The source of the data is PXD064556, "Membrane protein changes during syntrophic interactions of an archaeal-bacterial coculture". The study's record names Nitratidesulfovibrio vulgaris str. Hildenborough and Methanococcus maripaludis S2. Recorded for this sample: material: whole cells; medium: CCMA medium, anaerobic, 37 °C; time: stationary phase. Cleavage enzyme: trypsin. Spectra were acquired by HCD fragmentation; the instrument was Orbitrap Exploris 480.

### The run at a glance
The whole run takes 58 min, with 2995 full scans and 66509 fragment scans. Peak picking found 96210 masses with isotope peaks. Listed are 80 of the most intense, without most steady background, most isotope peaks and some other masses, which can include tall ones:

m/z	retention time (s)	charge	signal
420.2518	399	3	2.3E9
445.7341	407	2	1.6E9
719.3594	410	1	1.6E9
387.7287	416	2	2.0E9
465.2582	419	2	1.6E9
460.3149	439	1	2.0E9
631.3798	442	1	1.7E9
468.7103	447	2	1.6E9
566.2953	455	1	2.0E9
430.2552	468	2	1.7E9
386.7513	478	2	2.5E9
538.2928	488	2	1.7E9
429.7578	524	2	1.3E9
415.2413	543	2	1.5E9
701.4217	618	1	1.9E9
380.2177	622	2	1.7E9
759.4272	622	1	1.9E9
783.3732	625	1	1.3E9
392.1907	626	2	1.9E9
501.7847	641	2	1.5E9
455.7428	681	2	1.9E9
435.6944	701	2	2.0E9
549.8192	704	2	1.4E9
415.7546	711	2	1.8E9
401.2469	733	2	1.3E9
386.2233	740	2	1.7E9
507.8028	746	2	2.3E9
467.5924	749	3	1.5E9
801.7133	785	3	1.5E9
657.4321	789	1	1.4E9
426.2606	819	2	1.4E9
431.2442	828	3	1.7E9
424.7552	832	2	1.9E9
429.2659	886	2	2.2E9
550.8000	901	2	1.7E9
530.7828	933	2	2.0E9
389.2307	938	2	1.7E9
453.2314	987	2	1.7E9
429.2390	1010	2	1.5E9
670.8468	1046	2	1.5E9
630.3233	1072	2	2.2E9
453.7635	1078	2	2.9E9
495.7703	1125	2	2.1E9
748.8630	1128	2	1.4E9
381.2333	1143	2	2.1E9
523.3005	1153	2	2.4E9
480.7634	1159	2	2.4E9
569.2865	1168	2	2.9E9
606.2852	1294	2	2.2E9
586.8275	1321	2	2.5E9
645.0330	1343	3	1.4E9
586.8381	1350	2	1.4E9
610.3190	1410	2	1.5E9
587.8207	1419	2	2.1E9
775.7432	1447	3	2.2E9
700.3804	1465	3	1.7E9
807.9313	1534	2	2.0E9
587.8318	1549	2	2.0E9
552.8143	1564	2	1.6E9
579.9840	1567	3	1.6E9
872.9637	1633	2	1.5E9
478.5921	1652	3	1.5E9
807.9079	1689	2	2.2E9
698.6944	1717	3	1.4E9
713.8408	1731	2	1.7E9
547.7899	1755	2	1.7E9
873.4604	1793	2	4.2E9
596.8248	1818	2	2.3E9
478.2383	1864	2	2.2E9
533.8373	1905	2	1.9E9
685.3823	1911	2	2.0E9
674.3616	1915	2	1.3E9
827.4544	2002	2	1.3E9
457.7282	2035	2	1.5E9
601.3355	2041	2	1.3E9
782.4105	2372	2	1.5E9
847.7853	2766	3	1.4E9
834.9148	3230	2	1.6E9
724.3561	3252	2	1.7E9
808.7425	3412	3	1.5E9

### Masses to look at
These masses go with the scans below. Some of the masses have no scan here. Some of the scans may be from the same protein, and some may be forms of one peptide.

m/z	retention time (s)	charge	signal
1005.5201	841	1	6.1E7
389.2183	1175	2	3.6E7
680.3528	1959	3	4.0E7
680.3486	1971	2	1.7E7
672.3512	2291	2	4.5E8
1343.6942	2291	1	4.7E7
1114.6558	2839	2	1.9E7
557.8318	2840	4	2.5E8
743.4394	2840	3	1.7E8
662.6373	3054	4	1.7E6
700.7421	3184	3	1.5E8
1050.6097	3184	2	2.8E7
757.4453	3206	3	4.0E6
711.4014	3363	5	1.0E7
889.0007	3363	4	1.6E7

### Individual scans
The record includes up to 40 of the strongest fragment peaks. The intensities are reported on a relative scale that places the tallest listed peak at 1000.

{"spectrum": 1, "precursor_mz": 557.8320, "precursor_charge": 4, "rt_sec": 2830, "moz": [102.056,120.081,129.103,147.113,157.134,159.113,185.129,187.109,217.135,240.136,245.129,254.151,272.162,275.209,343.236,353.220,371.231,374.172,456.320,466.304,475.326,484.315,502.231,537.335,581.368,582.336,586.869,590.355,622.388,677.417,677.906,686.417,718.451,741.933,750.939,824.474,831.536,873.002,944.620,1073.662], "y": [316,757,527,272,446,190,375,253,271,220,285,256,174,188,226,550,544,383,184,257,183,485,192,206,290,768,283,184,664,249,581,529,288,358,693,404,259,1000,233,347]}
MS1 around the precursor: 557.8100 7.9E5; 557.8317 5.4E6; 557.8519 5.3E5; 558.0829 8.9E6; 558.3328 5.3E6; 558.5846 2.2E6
Top hit: LASVIPFEQAVELLKDSIKK (prob. 0.99)
Source protein: Pyruvate:ferredoxin oxidoreductase (poR, Q726T1, Nitratidesulfovibrio vulgaris)
Fragment annotation: {"imm E": 102.056, "imm F": 120.081, "y1-H2O": 129.103, "y1": 147.113, "a2": 157.134, "y4+++": 159.113, "b2": 185.129, "internal SV": 187.109, "internal PF-CO": 217.135, "internal PF": 245.129, "b3-H2O": 254.151, "b3": 272.162, "y2": 275.209, "a4": 343.236, "b4-H2O": 353.220, "b4": 371.231, "internal PFE": 374.172, "a5": 456.320, "b5-H2O": 466.304, "y4": 475.326, "b5": 484.315, "internal PFEQ": 502.231, "y9++": 537.335, "b6": 581.368, "y15+++": 582.336, "y10++": 586.869, "y5": 590.355, "y11++": 622.388, "y12-H2O++": 677.417, "y12-NH3++": 677.906, "y12++": 686.417, "y6": 718.451, "y13-H2O++": 741.933, "y13++": 750.939, "y14++": 824.474, "y7": 831.536, "y15++": 873.002, "y8": 944.620, "y9": 1073.662}

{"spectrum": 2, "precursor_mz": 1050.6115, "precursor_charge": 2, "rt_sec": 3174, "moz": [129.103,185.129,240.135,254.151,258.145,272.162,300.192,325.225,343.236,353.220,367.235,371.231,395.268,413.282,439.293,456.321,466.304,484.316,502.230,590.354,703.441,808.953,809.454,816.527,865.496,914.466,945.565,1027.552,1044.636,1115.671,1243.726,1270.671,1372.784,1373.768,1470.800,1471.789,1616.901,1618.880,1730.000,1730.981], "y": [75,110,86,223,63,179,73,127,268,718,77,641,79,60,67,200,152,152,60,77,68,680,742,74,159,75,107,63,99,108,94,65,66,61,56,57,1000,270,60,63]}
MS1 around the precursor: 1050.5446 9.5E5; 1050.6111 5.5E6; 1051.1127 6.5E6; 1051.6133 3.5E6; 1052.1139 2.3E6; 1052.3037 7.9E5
Compared with scan 1, this peptide measures about 128.09 Da lighter. Shared peaks include scan 1's b2, b3, b4 and b5. Moved by the same mass, divided by the ion's charge: that scan's y6 to 590.354 (y5 here), y7 to 703.441 (y6 here), y8 to 816.527 (y7 here), y9 to 945.565 (y8 here), y15++ to 808.953 (y14++ here).
Top hit: LASVIPFEQAVELLKDSIK (prob. 0.99)
Source protein: Pyruvate:ferredoxin oxidoreductase (poR, Q726T1, Nitratidesulfovibrio vulgaris)
Fragment annotation: {"y1-H2O": 129.103, "b2": 185.129, "internal ASV-H2O": 240.135, "b3-H2O": 254.151, "internal ASV": 258.145, "b3": 272.162, "internal SVI": 300.192, "a4": 343.236, "b4-H2O": 353.220, "b4": 371.231, "a5": 456.321, "b5-H2O": 466.304, "b5": 484.316, "internal PFEQ": 502.230, "y5": 590.354, "y6": 703.441, "y14++": 808.953, "y14++ M+1": 809.454, "y7": 816.527, "y15++": 865.496, "y8": 945.565, "y9": 1044.636, "y10": 1115.671, "y11": 1243.726, "y12": 1372.784, "y14": 1616.901, "y15": 1730.000}

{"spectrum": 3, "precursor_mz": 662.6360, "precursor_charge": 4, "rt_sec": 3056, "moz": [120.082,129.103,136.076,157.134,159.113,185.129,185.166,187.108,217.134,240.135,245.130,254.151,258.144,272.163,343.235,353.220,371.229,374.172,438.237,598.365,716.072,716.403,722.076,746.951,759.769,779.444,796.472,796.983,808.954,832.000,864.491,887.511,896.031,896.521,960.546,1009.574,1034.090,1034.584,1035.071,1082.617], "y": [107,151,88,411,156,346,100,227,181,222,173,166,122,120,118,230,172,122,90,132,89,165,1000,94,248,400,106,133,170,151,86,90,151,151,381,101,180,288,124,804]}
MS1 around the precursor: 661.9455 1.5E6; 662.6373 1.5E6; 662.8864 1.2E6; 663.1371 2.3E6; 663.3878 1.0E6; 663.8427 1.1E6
Relative to scan 1, the neutral mass is about 419.22 Da heavier. Shared peaks include that scan's b2, b3 and b4. Moved by the same mass, divided by the ion's charge: that scan's y5 to 1009.574 (y9 here), y9++ to 746.951 (y13++ here), y10++ to 796.472 (y14++ here), y11++ to 832.000 (y15++ here), y12++ to 896.031 (y16++ here).
Top hit: LASVIPFEQAVELLKDSIKKAYGK (prob. 0.99)
Source protein: Pyruvate:ferredoxin oxidoreductase (poR, Q726T1, Nitratidesulfovibrio vulgaris)
Fragment annotation: {"imm F": 120.082, "y1-H2O": 129.103, "imm Y": 136.076, "a2": 157.134, "b2": 185.129, "y2-NH3": 187.108, "internal PF-CO": 217.134, "internal ASV-H2O": 240.135, "internal PF": 245.130, "b3-H2O": 254.151, "internal ASV": 258.144, "b3": 272.163, "a4": 343.235, "b4-H2O": 353.220, "b4": 371.229, "internal PFE": 374.172, "y4": 438.237, "y19+++": 722.076, "y13++": 746.951, "y20+++": 759.769, "y14++": 796.472, "y15++": 832.000, "y16-NH3++": 887.511, "y16++": 896.031, "y17++": 960.546, "y9": 1009.574, "y18++": 1034.090, "y18++ M+1": 1034.584, "y19++": 1082.617}

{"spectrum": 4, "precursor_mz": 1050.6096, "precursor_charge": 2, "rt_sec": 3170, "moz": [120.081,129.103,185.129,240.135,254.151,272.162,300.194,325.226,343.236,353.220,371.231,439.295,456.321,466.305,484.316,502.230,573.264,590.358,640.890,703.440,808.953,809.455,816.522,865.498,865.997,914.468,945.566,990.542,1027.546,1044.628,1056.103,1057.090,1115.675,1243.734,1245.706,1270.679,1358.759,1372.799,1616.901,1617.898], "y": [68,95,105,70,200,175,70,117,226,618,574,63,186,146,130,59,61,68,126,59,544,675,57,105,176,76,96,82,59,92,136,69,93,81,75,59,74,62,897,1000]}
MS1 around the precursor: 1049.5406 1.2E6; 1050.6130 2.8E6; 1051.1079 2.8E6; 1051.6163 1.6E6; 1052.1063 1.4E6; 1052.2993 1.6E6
Same precursor as scan 2 and at about the same time. Shared peaks include that scan's y7, y8, y9, y10, y11, y14, y14++ and y15++.
Top hit: LASVIPFEQAVELLKDSIK (prob. 0.99)
Source protein: Pyruvate:ferredoxin oxidoreductase (poR, Q726T1, Nitratidesulfovibrio vulgaris)
Fragment annotation: {"imm F": 120.081, "y1-H2O": 129.103, "b2": 185.129, "b3-H2O": 254.151, "b3": 272.162, "internal SVI": 300.194, "a4": 343.236, "b4-H2O": 353.220, "b4": 371.231, "a5": 456.321, "b5-H2O": 466.305, "b5": 484.316, "internal PFEQ": 502.230, "y5": 590.358, "y6": 703.440, "y14++": 808.953, "y14++ M+1": 809.455, "y7": 816.522, "y15++": 865.498, "y15++ M+1": 865.997, "y8": 945.566, "y9": 1044.628, "y10": 1115.675, "y11": 1243.734, "y14": 1616.901, "y14 M+1": 1617.898}

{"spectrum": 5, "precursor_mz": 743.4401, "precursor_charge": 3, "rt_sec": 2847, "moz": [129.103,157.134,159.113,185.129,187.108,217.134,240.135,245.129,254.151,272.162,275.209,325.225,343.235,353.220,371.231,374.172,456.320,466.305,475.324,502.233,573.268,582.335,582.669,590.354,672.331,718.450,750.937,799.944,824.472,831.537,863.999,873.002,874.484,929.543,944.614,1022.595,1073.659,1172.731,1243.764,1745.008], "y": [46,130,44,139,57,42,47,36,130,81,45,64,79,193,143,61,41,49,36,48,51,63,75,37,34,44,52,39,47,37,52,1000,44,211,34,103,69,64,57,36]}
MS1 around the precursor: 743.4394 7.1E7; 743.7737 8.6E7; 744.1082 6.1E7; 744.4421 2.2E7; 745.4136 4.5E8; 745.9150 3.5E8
Same neutral mass as scan 1, in a different charge state and at about the same time. Recurring here: that scan's y5, y6, y7, y8, y9, y13++, y14++ and y15++.
Top hit: LASVIPFEQAVELLKDSIKK (prob. 0.99)
Source protein: Pyruvate:ferredoxin oxidoreductase (poR, Q726T1, Nitratidesulfovibrio vulgaris)
Fragment annotation: {"y1-H2O": 129.103, "a2": 157.134, "internal SV-CO": 159.113, "b2": 185.129, "internal SV": 187.108, "internal PF-CO": 217.134, "internal PF": 245.129, "b3-H2O": 254.151, "b3": 272.162, "y2": 275.209, "a4": 343.235, "b4-H2O": 353.220, "b4": 371.231, "internal PFE": 374.172, "b5-H2O": 466.305, "y4": 475.324, "internal PFEQ": 502.233, "internal PFEQA": 573.268, "y5": 590.354, "y6": 718.450, "y13++": 750.937, "y14++": 824.472, "y7": 831.537, "y15-H2O++": 863.999, "y15++": 873.002, "y16++": 929.543, "y8": 944.614, "y18++": 1022.595, "y9": 1073.659, "y10": 1172.731, "y11": 1243.764, "y15": 1745.008}

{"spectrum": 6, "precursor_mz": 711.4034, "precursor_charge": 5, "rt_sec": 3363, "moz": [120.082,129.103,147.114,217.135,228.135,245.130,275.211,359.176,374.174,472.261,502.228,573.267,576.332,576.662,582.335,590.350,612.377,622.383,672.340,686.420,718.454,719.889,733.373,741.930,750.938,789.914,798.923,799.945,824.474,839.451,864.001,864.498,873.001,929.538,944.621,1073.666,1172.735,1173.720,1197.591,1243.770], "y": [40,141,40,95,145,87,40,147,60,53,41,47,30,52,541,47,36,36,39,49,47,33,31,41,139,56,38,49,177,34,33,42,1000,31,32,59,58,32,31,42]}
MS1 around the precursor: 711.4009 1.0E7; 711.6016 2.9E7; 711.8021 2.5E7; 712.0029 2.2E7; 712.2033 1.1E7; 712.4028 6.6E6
Against scan 1, this peptide measures about 1324.68 Da heavier. The peaks in common include scan 1's y8, y9, y11++, y12++, y13++, y14++, y15++ and y15+++.
Top hit: INMIMQTAFFKLASVIPFEQAVELLKDSIKK (prob. 0.99)
Source protein: Pyruvate:ferredoxin oxidoreductase (poR, Q726T1, Nitratidesulfovibrio vulgaris)
Fragment annotation: {"imm F": 120.082, "y1-H2O": 129.103, "y1": 147.114, "internal PF-CO": 217.135, "b2": 228.135, "internal PF": 245.130, "y2": 275.211, "b3": 359.176, "internal PFE": 374.174, "b4": 472.261, "internal PFEQA": 573.267, "y15+++": 582.335, "y5": 590.350, "y11++": 622.383, "internal PFEQAV": 672.340, "y12++": 686.420, "y6": 718.454, "b12++": 719.889, "y13-H2O++": 741.930, "y13++": 750.938, "b14-H2O++": 789.914, "b14++": 798.923, "y14++": 824.474, "b15-H2O++": 839.451, "y15-H2O++": 864.001, "y15-NH3++": 864.498, "y15++": 873.001, "y16++": 929.538, "y8": 944.621, "y9": 1073.666, "y10": 1172.735, "b10": 1197.591, "y11": 1243.770}

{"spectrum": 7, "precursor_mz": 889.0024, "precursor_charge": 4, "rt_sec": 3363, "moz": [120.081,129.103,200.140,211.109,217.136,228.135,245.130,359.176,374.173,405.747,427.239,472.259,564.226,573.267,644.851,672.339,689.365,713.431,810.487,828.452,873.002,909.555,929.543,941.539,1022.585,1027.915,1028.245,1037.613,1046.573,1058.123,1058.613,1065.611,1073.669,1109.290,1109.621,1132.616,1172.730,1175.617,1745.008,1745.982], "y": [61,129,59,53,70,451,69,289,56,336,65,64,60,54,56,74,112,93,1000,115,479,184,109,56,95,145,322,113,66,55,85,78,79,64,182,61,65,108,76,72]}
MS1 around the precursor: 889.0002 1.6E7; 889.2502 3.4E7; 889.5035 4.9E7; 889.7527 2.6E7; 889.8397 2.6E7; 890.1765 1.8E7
Same neutral mass as scan 6, at another charge and at about the same time. Shared peaks include scan 6's b2, b3, b4, y9, y10, y15++ and y16++.
Top hit: INMIMQTAFFKLASVIPFEQAVELLKDSIKK (prob. 0.90)
Source protein: Pyruvate:ferredoxin oxidoreductase (poR, Q726T1, Nitratidesulfovibrio vulgaris)
Fragment annotation: {"imm F": 120.081, "y1-H2O": 129.103, "a2": 200.140, "b2-NH3": 211.109, "b2": 228.135, "b3": 359.176, "internal PFE": 374.173, "b4": 472.259, "internal PFEQA": 573.267, "internal PFEQAV": 672.339, "y15++": 873.002, "y16++": 929.543, "y25+++": 941.539, "y18++": 1022.585, "y27+++": 1027.915, "y27+++ M+1": 1028.245, "y19++": 1058.123, "y28+++": 1065.611, "y9": 1073.669, "y29+++": 1109.290, "y29+++ M+1": 1109.621, "y10": 1172.730, "y15": 1745.008}
Likely interfering peptide: VTFVNQPFIELLDLQVPPSALLGR (3+, m/z 889.51): b6 689.365, y7 713.431, y8 810.487, y9 909.555, y10 1037.613, b9 1046.573, b10 1175.617

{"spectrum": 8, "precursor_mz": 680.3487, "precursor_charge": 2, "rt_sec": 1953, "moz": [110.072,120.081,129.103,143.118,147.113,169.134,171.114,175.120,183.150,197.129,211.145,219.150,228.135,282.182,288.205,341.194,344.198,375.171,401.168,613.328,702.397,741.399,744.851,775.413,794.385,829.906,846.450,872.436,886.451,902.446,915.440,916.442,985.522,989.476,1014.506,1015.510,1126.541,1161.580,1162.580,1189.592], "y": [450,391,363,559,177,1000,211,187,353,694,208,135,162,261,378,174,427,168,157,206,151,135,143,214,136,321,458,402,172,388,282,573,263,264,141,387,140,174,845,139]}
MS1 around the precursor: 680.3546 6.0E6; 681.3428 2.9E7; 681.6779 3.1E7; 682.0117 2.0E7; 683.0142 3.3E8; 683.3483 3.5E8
Top hit: INM(ox)IMQTAFFK (prob. 0.99)
Source protein: Pyruvate:ferredoxin oxidoreductase (poR, Q726T1, Nitratidesulfovibrio vulgaris)
Fragment annotation: {"imm F": 120.081, "y1-H2O": 129.103, "y1": 147.113, "b2": 228.135, "b3": 375.171, "y6": 741.399, "y7": 872.436, "y8": 985.522}

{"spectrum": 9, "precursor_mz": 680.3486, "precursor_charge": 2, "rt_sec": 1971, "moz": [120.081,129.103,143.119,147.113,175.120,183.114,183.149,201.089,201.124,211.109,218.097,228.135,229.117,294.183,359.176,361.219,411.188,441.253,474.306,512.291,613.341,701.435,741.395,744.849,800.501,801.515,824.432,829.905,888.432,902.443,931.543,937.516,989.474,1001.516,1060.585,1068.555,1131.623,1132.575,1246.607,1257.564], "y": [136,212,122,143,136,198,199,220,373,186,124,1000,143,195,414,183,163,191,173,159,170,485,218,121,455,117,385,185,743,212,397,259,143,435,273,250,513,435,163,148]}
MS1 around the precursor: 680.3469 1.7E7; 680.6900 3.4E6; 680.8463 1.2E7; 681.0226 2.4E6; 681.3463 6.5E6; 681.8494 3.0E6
Same precursor as scan 8 and at about the same time. A modification may sit on another residue here, which would move the fragments between the two sites. Shared peaks include that scan's b2, y1 and y6.
Top hit: INMIM(ox)QTAFFK (prob. 0.99)
Source protein: Pyruvate:ferredoxin oxidoreductase (poR, Q726T1, Nitratidesulfovibrio vulgaris)
Fragment annotation: {"imm F": 120.081, "y1-H2O": 129.103, "y1": 147.113, "b2-NH3": 211.109, "b2": 228.135, "y2": 294.183, "b3": 359.176, "y3": 441.253, "y4": 512.291, "y5": 613.341, "y6": 741.395, "y7-CH4SO": 824.432, "y7": 888.432, "y8-CH4SO": 937.516, "y8": 1001.516, "y9-CH4SO": 1068.555, "y10": 1246.607}
Likely interfering peptide: EVAEMVNIISVR (2+, m/z 680.38): y1 175.120, y3 361.219, y4 474.306, y6 701.435, y7 800.501, y8 931.543, y9 1060.585, y10 1131.623

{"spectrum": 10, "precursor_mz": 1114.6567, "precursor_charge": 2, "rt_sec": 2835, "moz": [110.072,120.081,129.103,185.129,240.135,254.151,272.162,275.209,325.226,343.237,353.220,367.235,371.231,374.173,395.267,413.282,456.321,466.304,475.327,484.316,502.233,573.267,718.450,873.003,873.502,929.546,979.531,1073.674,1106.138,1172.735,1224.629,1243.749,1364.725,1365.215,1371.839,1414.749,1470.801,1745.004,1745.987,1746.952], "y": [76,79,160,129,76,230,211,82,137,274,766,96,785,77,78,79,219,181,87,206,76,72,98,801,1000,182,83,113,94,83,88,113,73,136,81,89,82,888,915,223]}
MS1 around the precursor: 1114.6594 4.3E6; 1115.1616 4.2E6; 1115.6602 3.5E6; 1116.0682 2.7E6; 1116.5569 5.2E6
The same neutral mass as scan 1, at another charge and at about the same time. Recurring here: that scan's b3, b4, b5, y2, y4, y6, y9 and y15++.
Top hit: LASVIPFEQAVELLKDSIKK (prob. 0.99)
Source protein: Pyruvate:ferredoxin oxidoreductase (poR, Q726T1, Nitratidesulfovibrio vulgaris)
Fragment annotation: {"imm F": 120.081, "y1-H2O": 129.103, "b2": 185.129, "b3-H2O": 254.151, "b3": 272.162, "y2": 275.209, "a4": 343.237, "b4-H2O": 353.220, "b4": 371.231, "internal PFE": 374.173, "a5": 456.321, "b5-H2O": 466.304, "y4": 475.327, "b5": 484.316, "internal PFEQ": 502.233, "internal PFEQA": 573.267, "y6": 718.450, "y15++": 873.003, "y15++ M+1": 873.502, "y16++": 929.546, "y9": 1073.674, "prec-NH3++": 1106.138, "y10": 1172.735, "y12": 1371.839, "y15": 1745.004}

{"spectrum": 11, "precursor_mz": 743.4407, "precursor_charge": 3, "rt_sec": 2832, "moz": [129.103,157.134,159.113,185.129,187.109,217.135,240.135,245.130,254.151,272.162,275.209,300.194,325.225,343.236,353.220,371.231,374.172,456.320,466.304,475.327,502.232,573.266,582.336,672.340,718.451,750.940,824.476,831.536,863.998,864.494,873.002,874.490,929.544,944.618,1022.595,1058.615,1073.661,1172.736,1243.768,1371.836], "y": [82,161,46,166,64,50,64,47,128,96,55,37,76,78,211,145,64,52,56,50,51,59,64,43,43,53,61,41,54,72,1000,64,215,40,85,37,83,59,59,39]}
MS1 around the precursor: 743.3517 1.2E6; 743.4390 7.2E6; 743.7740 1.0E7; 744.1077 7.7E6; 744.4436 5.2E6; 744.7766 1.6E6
The same neutral mass as scan 1, in a different charge state and at about the same time. Recurring here: that scan's y4, y6, y7, y8, y9, y13++, y14++ and y15++.
Top hit: LASVIPFEQAVELLKDSIKK (prob. 0.99)
Source protein: Pyruvate:ferredoxin oxidoreductase (poR, Q726T1, Nitratidesulfovibrio vulgaris)
Fragment annotation: {"y1-H2O": 129.103, "a2": 157.134, "internal SV-CO": 159.113, "b2": 185.129, "internal SV": 187.109, "internal PF-CO": 217.135, "internal PF": 245.130, "b3-H2O": 254.151, "b3": 272.162, "y2": 275.209, "internal SVI": 300.194, "a4": 343.236, "b4-H2O": 353.220, "b4": 371.231, "internal PFE": 374.172, "b5-H2O": 466.304, "y4": 475.327, "internal PFEQ": 502.232, "internal PFEQAV": 672.340, "y6": 718.451, "y13++": 750.940, "y14++": 824.476, "y7": 831.536, "y15-H2O++": 863.998, "y15-NH3++": 864.494, "y15++": 873.002, "y16++": 929.544, "y8": 944.618, "y18++": 1022.595, "y9": 1073.661, "y10": 1172.736, "y11": 1243.768, "y12": 1371.836}

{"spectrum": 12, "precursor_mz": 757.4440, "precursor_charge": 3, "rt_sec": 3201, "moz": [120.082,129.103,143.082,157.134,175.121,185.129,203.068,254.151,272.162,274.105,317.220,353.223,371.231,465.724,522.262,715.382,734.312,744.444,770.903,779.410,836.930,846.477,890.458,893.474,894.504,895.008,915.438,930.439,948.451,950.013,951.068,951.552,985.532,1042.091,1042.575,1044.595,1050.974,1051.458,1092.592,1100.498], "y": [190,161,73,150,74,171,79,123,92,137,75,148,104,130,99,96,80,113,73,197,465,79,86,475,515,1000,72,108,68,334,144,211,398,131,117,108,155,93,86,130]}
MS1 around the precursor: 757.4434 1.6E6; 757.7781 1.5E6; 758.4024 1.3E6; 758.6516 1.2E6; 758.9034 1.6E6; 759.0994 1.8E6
Compared with scan 11, the neutral mass is about 42.01 Da heavier. The peaks in common include that scan's b2, b3 and b4. Moved by the same mass: that scan's y2 to 317.220.
Top hit: LASVIPFEQAVELLKDSIK(ac)K (prob. 0.85); another sequence or form (prob. 0.15)
Source protein: Pyruvate:ferredoxin oxidoreductase (poR, Q726T1, Nitratidesulfovibrio vulgaris)
Fragment annotation: {"imm F": 120.082, "y1-H2O": 129.103, "a2": 157.134, "b2": 185.129, "b3-H2O": 254.151, "b3": 272.162, "y2": 317.220, "b4-H2O": 353.223, "b4": 371.231, "b9": 985.532}

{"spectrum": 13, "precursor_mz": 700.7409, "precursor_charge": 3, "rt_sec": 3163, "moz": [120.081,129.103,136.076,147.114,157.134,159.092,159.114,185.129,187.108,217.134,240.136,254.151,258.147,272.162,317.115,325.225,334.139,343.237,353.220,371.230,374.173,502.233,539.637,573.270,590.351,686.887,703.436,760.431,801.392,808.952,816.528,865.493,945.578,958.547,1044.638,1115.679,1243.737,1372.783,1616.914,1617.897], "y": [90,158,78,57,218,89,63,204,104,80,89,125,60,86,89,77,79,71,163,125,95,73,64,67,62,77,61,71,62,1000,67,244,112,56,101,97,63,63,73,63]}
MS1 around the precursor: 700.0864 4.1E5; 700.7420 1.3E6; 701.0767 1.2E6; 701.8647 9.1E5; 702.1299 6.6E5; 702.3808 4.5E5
The same neutral mass as scan 4, in a different charge state and at about the same time. The peaks in common include that scan's y7, y8, y9, y10, y11, y14, y14++ and y15++.
Top hit: LASVIPFEQAVELLKDSIK (prob. 0.99)
Source protein: Pyruvate:ferredoxin oxidoreductase (poR, Q726T1, Nitratidesulfovibrio vulgaris)
Fragment annotation: {"imm F": 120.081, "y1-H2O": 129.103, "y1": 147.114, "a2": 157.134, "internal SV-CO": 159.114, "b2": 185.129, "internal SV": 187.108, "internal ASV-H2O": 240.136, "b3-H2O": 254.151, "internal ASV": 258.147, "b3": 272.162, "a4": 343.237, "b4-H2O": 353.220, "b4": 371.230, "internal PFE": 374.173, "internal PFEQ": 502.233, "internal PFEQA": 573.270, "y5": 590.351, "y12++": 686.887, "y6": 703.436, "y13++": 760.431, "y14++": 808.952, "y7": 816.528, "y15++": 865.493, "y8": 945.578, "y17++": 958.547, "y9": 1044.638, "y10": 1115.679, "y11": 1243.737, "y12": 1372.783, "y14": 1616.914}

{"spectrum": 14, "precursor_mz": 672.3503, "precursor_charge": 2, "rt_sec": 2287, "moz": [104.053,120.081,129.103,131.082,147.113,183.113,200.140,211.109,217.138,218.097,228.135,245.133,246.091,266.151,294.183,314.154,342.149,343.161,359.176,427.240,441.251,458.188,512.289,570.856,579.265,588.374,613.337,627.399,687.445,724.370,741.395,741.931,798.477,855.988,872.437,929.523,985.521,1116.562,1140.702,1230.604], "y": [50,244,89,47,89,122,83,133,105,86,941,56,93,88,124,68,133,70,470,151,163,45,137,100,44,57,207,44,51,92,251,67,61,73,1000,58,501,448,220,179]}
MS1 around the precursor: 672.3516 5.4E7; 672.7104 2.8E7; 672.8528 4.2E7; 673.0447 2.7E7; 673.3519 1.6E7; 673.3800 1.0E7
Compared with scan 9, the neutral mass is about 16.00 Da lighter. Shared peaks include that scan's b2, b3, y1, y2, y3, y4, y5 and y6. Moved by the same mass: that scan's y7 to 872.437, y8 to 985.521, y10 to 1230.604.
Top hit: INMIMQTAFFK (prob. 0.99)
Source protein: Pyruvate:ferredoxin oxidoreductase (poR, Q726T1, Nitratidesulfovibrio vulgaris)
Fragment annotation: {"imm M": 104.053, "imm F": 120.081, "y1-H2O": 129.103, "y1": 147.113, "a2": 200.140, "b2-NH3": 211.109, "internal MI-CO": 217.138, "internal NM-CO": 218.097, "b2": 228.135, "internal MI": 245.133, "internal NM": 246.091, "y2": 294.183, "b3-NH3": 342.149, "b3": 359.176, "y3": 441.251, "y4": 512.289, "y5": 613.337, "y6-NH3": 724.370, "y6": 741.395, "y7": 872.437, "y8": 985.521, "y9": 1116.562, "y10": 1230.604}

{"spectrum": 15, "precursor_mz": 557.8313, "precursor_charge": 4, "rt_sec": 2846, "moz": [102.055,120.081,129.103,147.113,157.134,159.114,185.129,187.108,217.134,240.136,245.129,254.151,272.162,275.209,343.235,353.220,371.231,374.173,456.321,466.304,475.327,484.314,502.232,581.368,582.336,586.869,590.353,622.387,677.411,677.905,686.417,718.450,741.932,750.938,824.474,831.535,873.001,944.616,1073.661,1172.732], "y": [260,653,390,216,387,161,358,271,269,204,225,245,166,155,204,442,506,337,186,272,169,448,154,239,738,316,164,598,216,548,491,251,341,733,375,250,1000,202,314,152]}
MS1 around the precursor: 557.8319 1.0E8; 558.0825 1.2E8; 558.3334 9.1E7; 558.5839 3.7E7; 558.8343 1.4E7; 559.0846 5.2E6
Same neutral mass as scan 5, in a different charge state and at about the same time. Recurring here: scan 5's y6, y7, y8, y9, y10, y13++, y14++ and y15++.
Top hit: LASVIPFEQAVELLKDSIKK (prob. 0.99)
Source protein: Pyruvate:ferredoxin oxidoreductase (poR, Q726T1, Nitratidesulfovibrio vulgaris)
Fragment annotation: {"imm E": 102.055, "imm F": 120.081, "y1-H2O": 129.103, "y1": 147.113, "a2": 157.134, "y4+++": 159.114, "b2": 185.129, "internal SV": 187.108, "internal PF-CO": 217.134, "internal PF": 245.129, "b3-H2O": 254.151, "b3": 272.162, "y2": 275.209, "a4": 343.235, "b4-H2O": 353.220, "b4": 371.231, "internal PFE": 374.173, "a5": 456.321, "b5-H2O": 466.304, "y4": 475.327, "b5": 484.314, "internal PFEQ": 502.232, "b6": 581.368, "y15+++": 582.336, "y10++": 586.869, "y5": 590.353, "y11++": 622.387, "y12-H2O++": 677.411, "y12-NH3++": 677.905, "y12++": 686.417, "y6": 718.450, "y13-H2O++": 741.932, "y13++": 750.938, "y14++": 824.474, "y7": 831.535, "y15++": 873.001, "y8": 944.616, "y9": 1073.661, "y10": 1172.732}

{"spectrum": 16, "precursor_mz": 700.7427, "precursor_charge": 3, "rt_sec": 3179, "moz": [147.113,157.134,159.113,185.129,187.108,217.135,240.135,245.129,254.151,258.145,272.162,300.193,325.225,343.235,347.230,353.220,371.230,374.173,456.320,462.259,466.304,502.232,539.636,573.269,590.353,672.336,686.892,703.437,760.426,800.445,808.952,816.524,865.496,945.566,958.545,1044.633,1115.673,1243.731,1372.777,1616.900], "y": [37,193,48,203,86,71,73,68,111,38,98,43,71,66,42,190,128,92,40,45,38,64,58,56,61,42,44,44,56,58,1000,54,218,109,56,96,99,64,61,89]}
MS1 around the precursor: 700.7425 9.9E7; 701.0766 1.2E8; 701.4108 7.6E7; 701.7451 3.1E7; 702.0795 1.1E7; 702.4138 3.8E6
The same neutral mass as scan 4, at another charge and at about the same time. The peaks in common include that scan's y7, y8, y9, y10, y11, y14, y14++ and y15++.
Top hit: LASVIPFEQAVELLKDSIK (prob. 0.99)
Source protein: Pyruvate:ferredoxin oxidoreductase (poR, Q726T1, Nitratidesulfovibrio vulgaris)
Fragment annotation: {"y1": 147.113, "a2": 157.134, "internal SV-CO": 159.113, "b2": 185.129, "internal SV": 187.108, "internal PF-CO": 217.135, "internal ASV-H2O": 240.135, "internal PF": 245.129, "b3-H2O": 254.151, "internal ASV": 258.145, "b3": 272.162, "internal SVI": 300.193, "a4": 343.235, "y3": 347.230, "b4-H2O": 353.220, "b4": 371.230, "internal PFE": 374.173, "y4": 462.259, "b5-H2O": 466.304, "internal PFEQ": 502.232, "internal PFEQA": 573.269, "y5": 590.353, "internal PFEQAV": 672.336, "y12++": 686.892, "y6": 703.437, "y13++": 760.426, "y14-NH3++": 800.445, "y14++": 808.952, "y7": 816.524, "y15++": 865.496, "y8": 945.566, "y17++": 958.545, "y9": 1044.633, "y10": 1115.673, "y11": 1243.731, "y12": 1372.777, "y14": 1616.900}

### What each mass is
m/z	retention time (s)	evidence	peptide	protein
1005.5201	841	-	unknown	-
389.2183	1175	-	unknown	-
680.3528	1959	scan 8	INM(ox)IMQTAFFK	poR
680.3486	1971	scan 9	INMIM(ox)QTAFFK	poR
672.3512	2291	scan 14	INMIMQTAFFK	poR
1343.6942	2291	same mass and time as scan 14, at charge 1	INMIMQTAFFK	poR
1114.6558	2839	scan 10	LASVIPFEQAVELLKDSIKK	poR
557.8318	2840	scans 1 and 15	LASVIPFEQAVELLKDSIKK	poR
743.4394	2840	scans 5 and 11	LASVIPFEQAVELLKDSIKK	poR
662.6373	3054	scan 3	LASVIPFEQAVELLKDSIKKAYGK	poR
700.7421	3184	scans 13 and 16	LASVIPFEQAVELLKDSIK	poR
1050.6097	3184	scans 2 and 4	LASVIPFEQAVELLKDSIK	poR
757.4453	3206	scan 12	LASVIPFEQAVELLKDSIK(ac)K	poR
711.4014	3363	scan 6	INMIMQTAFFKLASVIPFEQAVELLKDSIKK	poR
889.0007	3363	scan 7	INMIMQTAFFKLASVIPFEQAVELLKDSIKK	poR

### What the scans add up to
- Scans 1, 2, 3, 4, 5, 6, 7, 8, 9, 10, 11, 12, 13, 14, 15 and 16: 5 peptides of Pyruvate:ferredoxin oxidoreductase (poR, Q726T1, Nitratidesulfovibrio vulgaris). These scans cover residues 558-592 of its 1215 residues.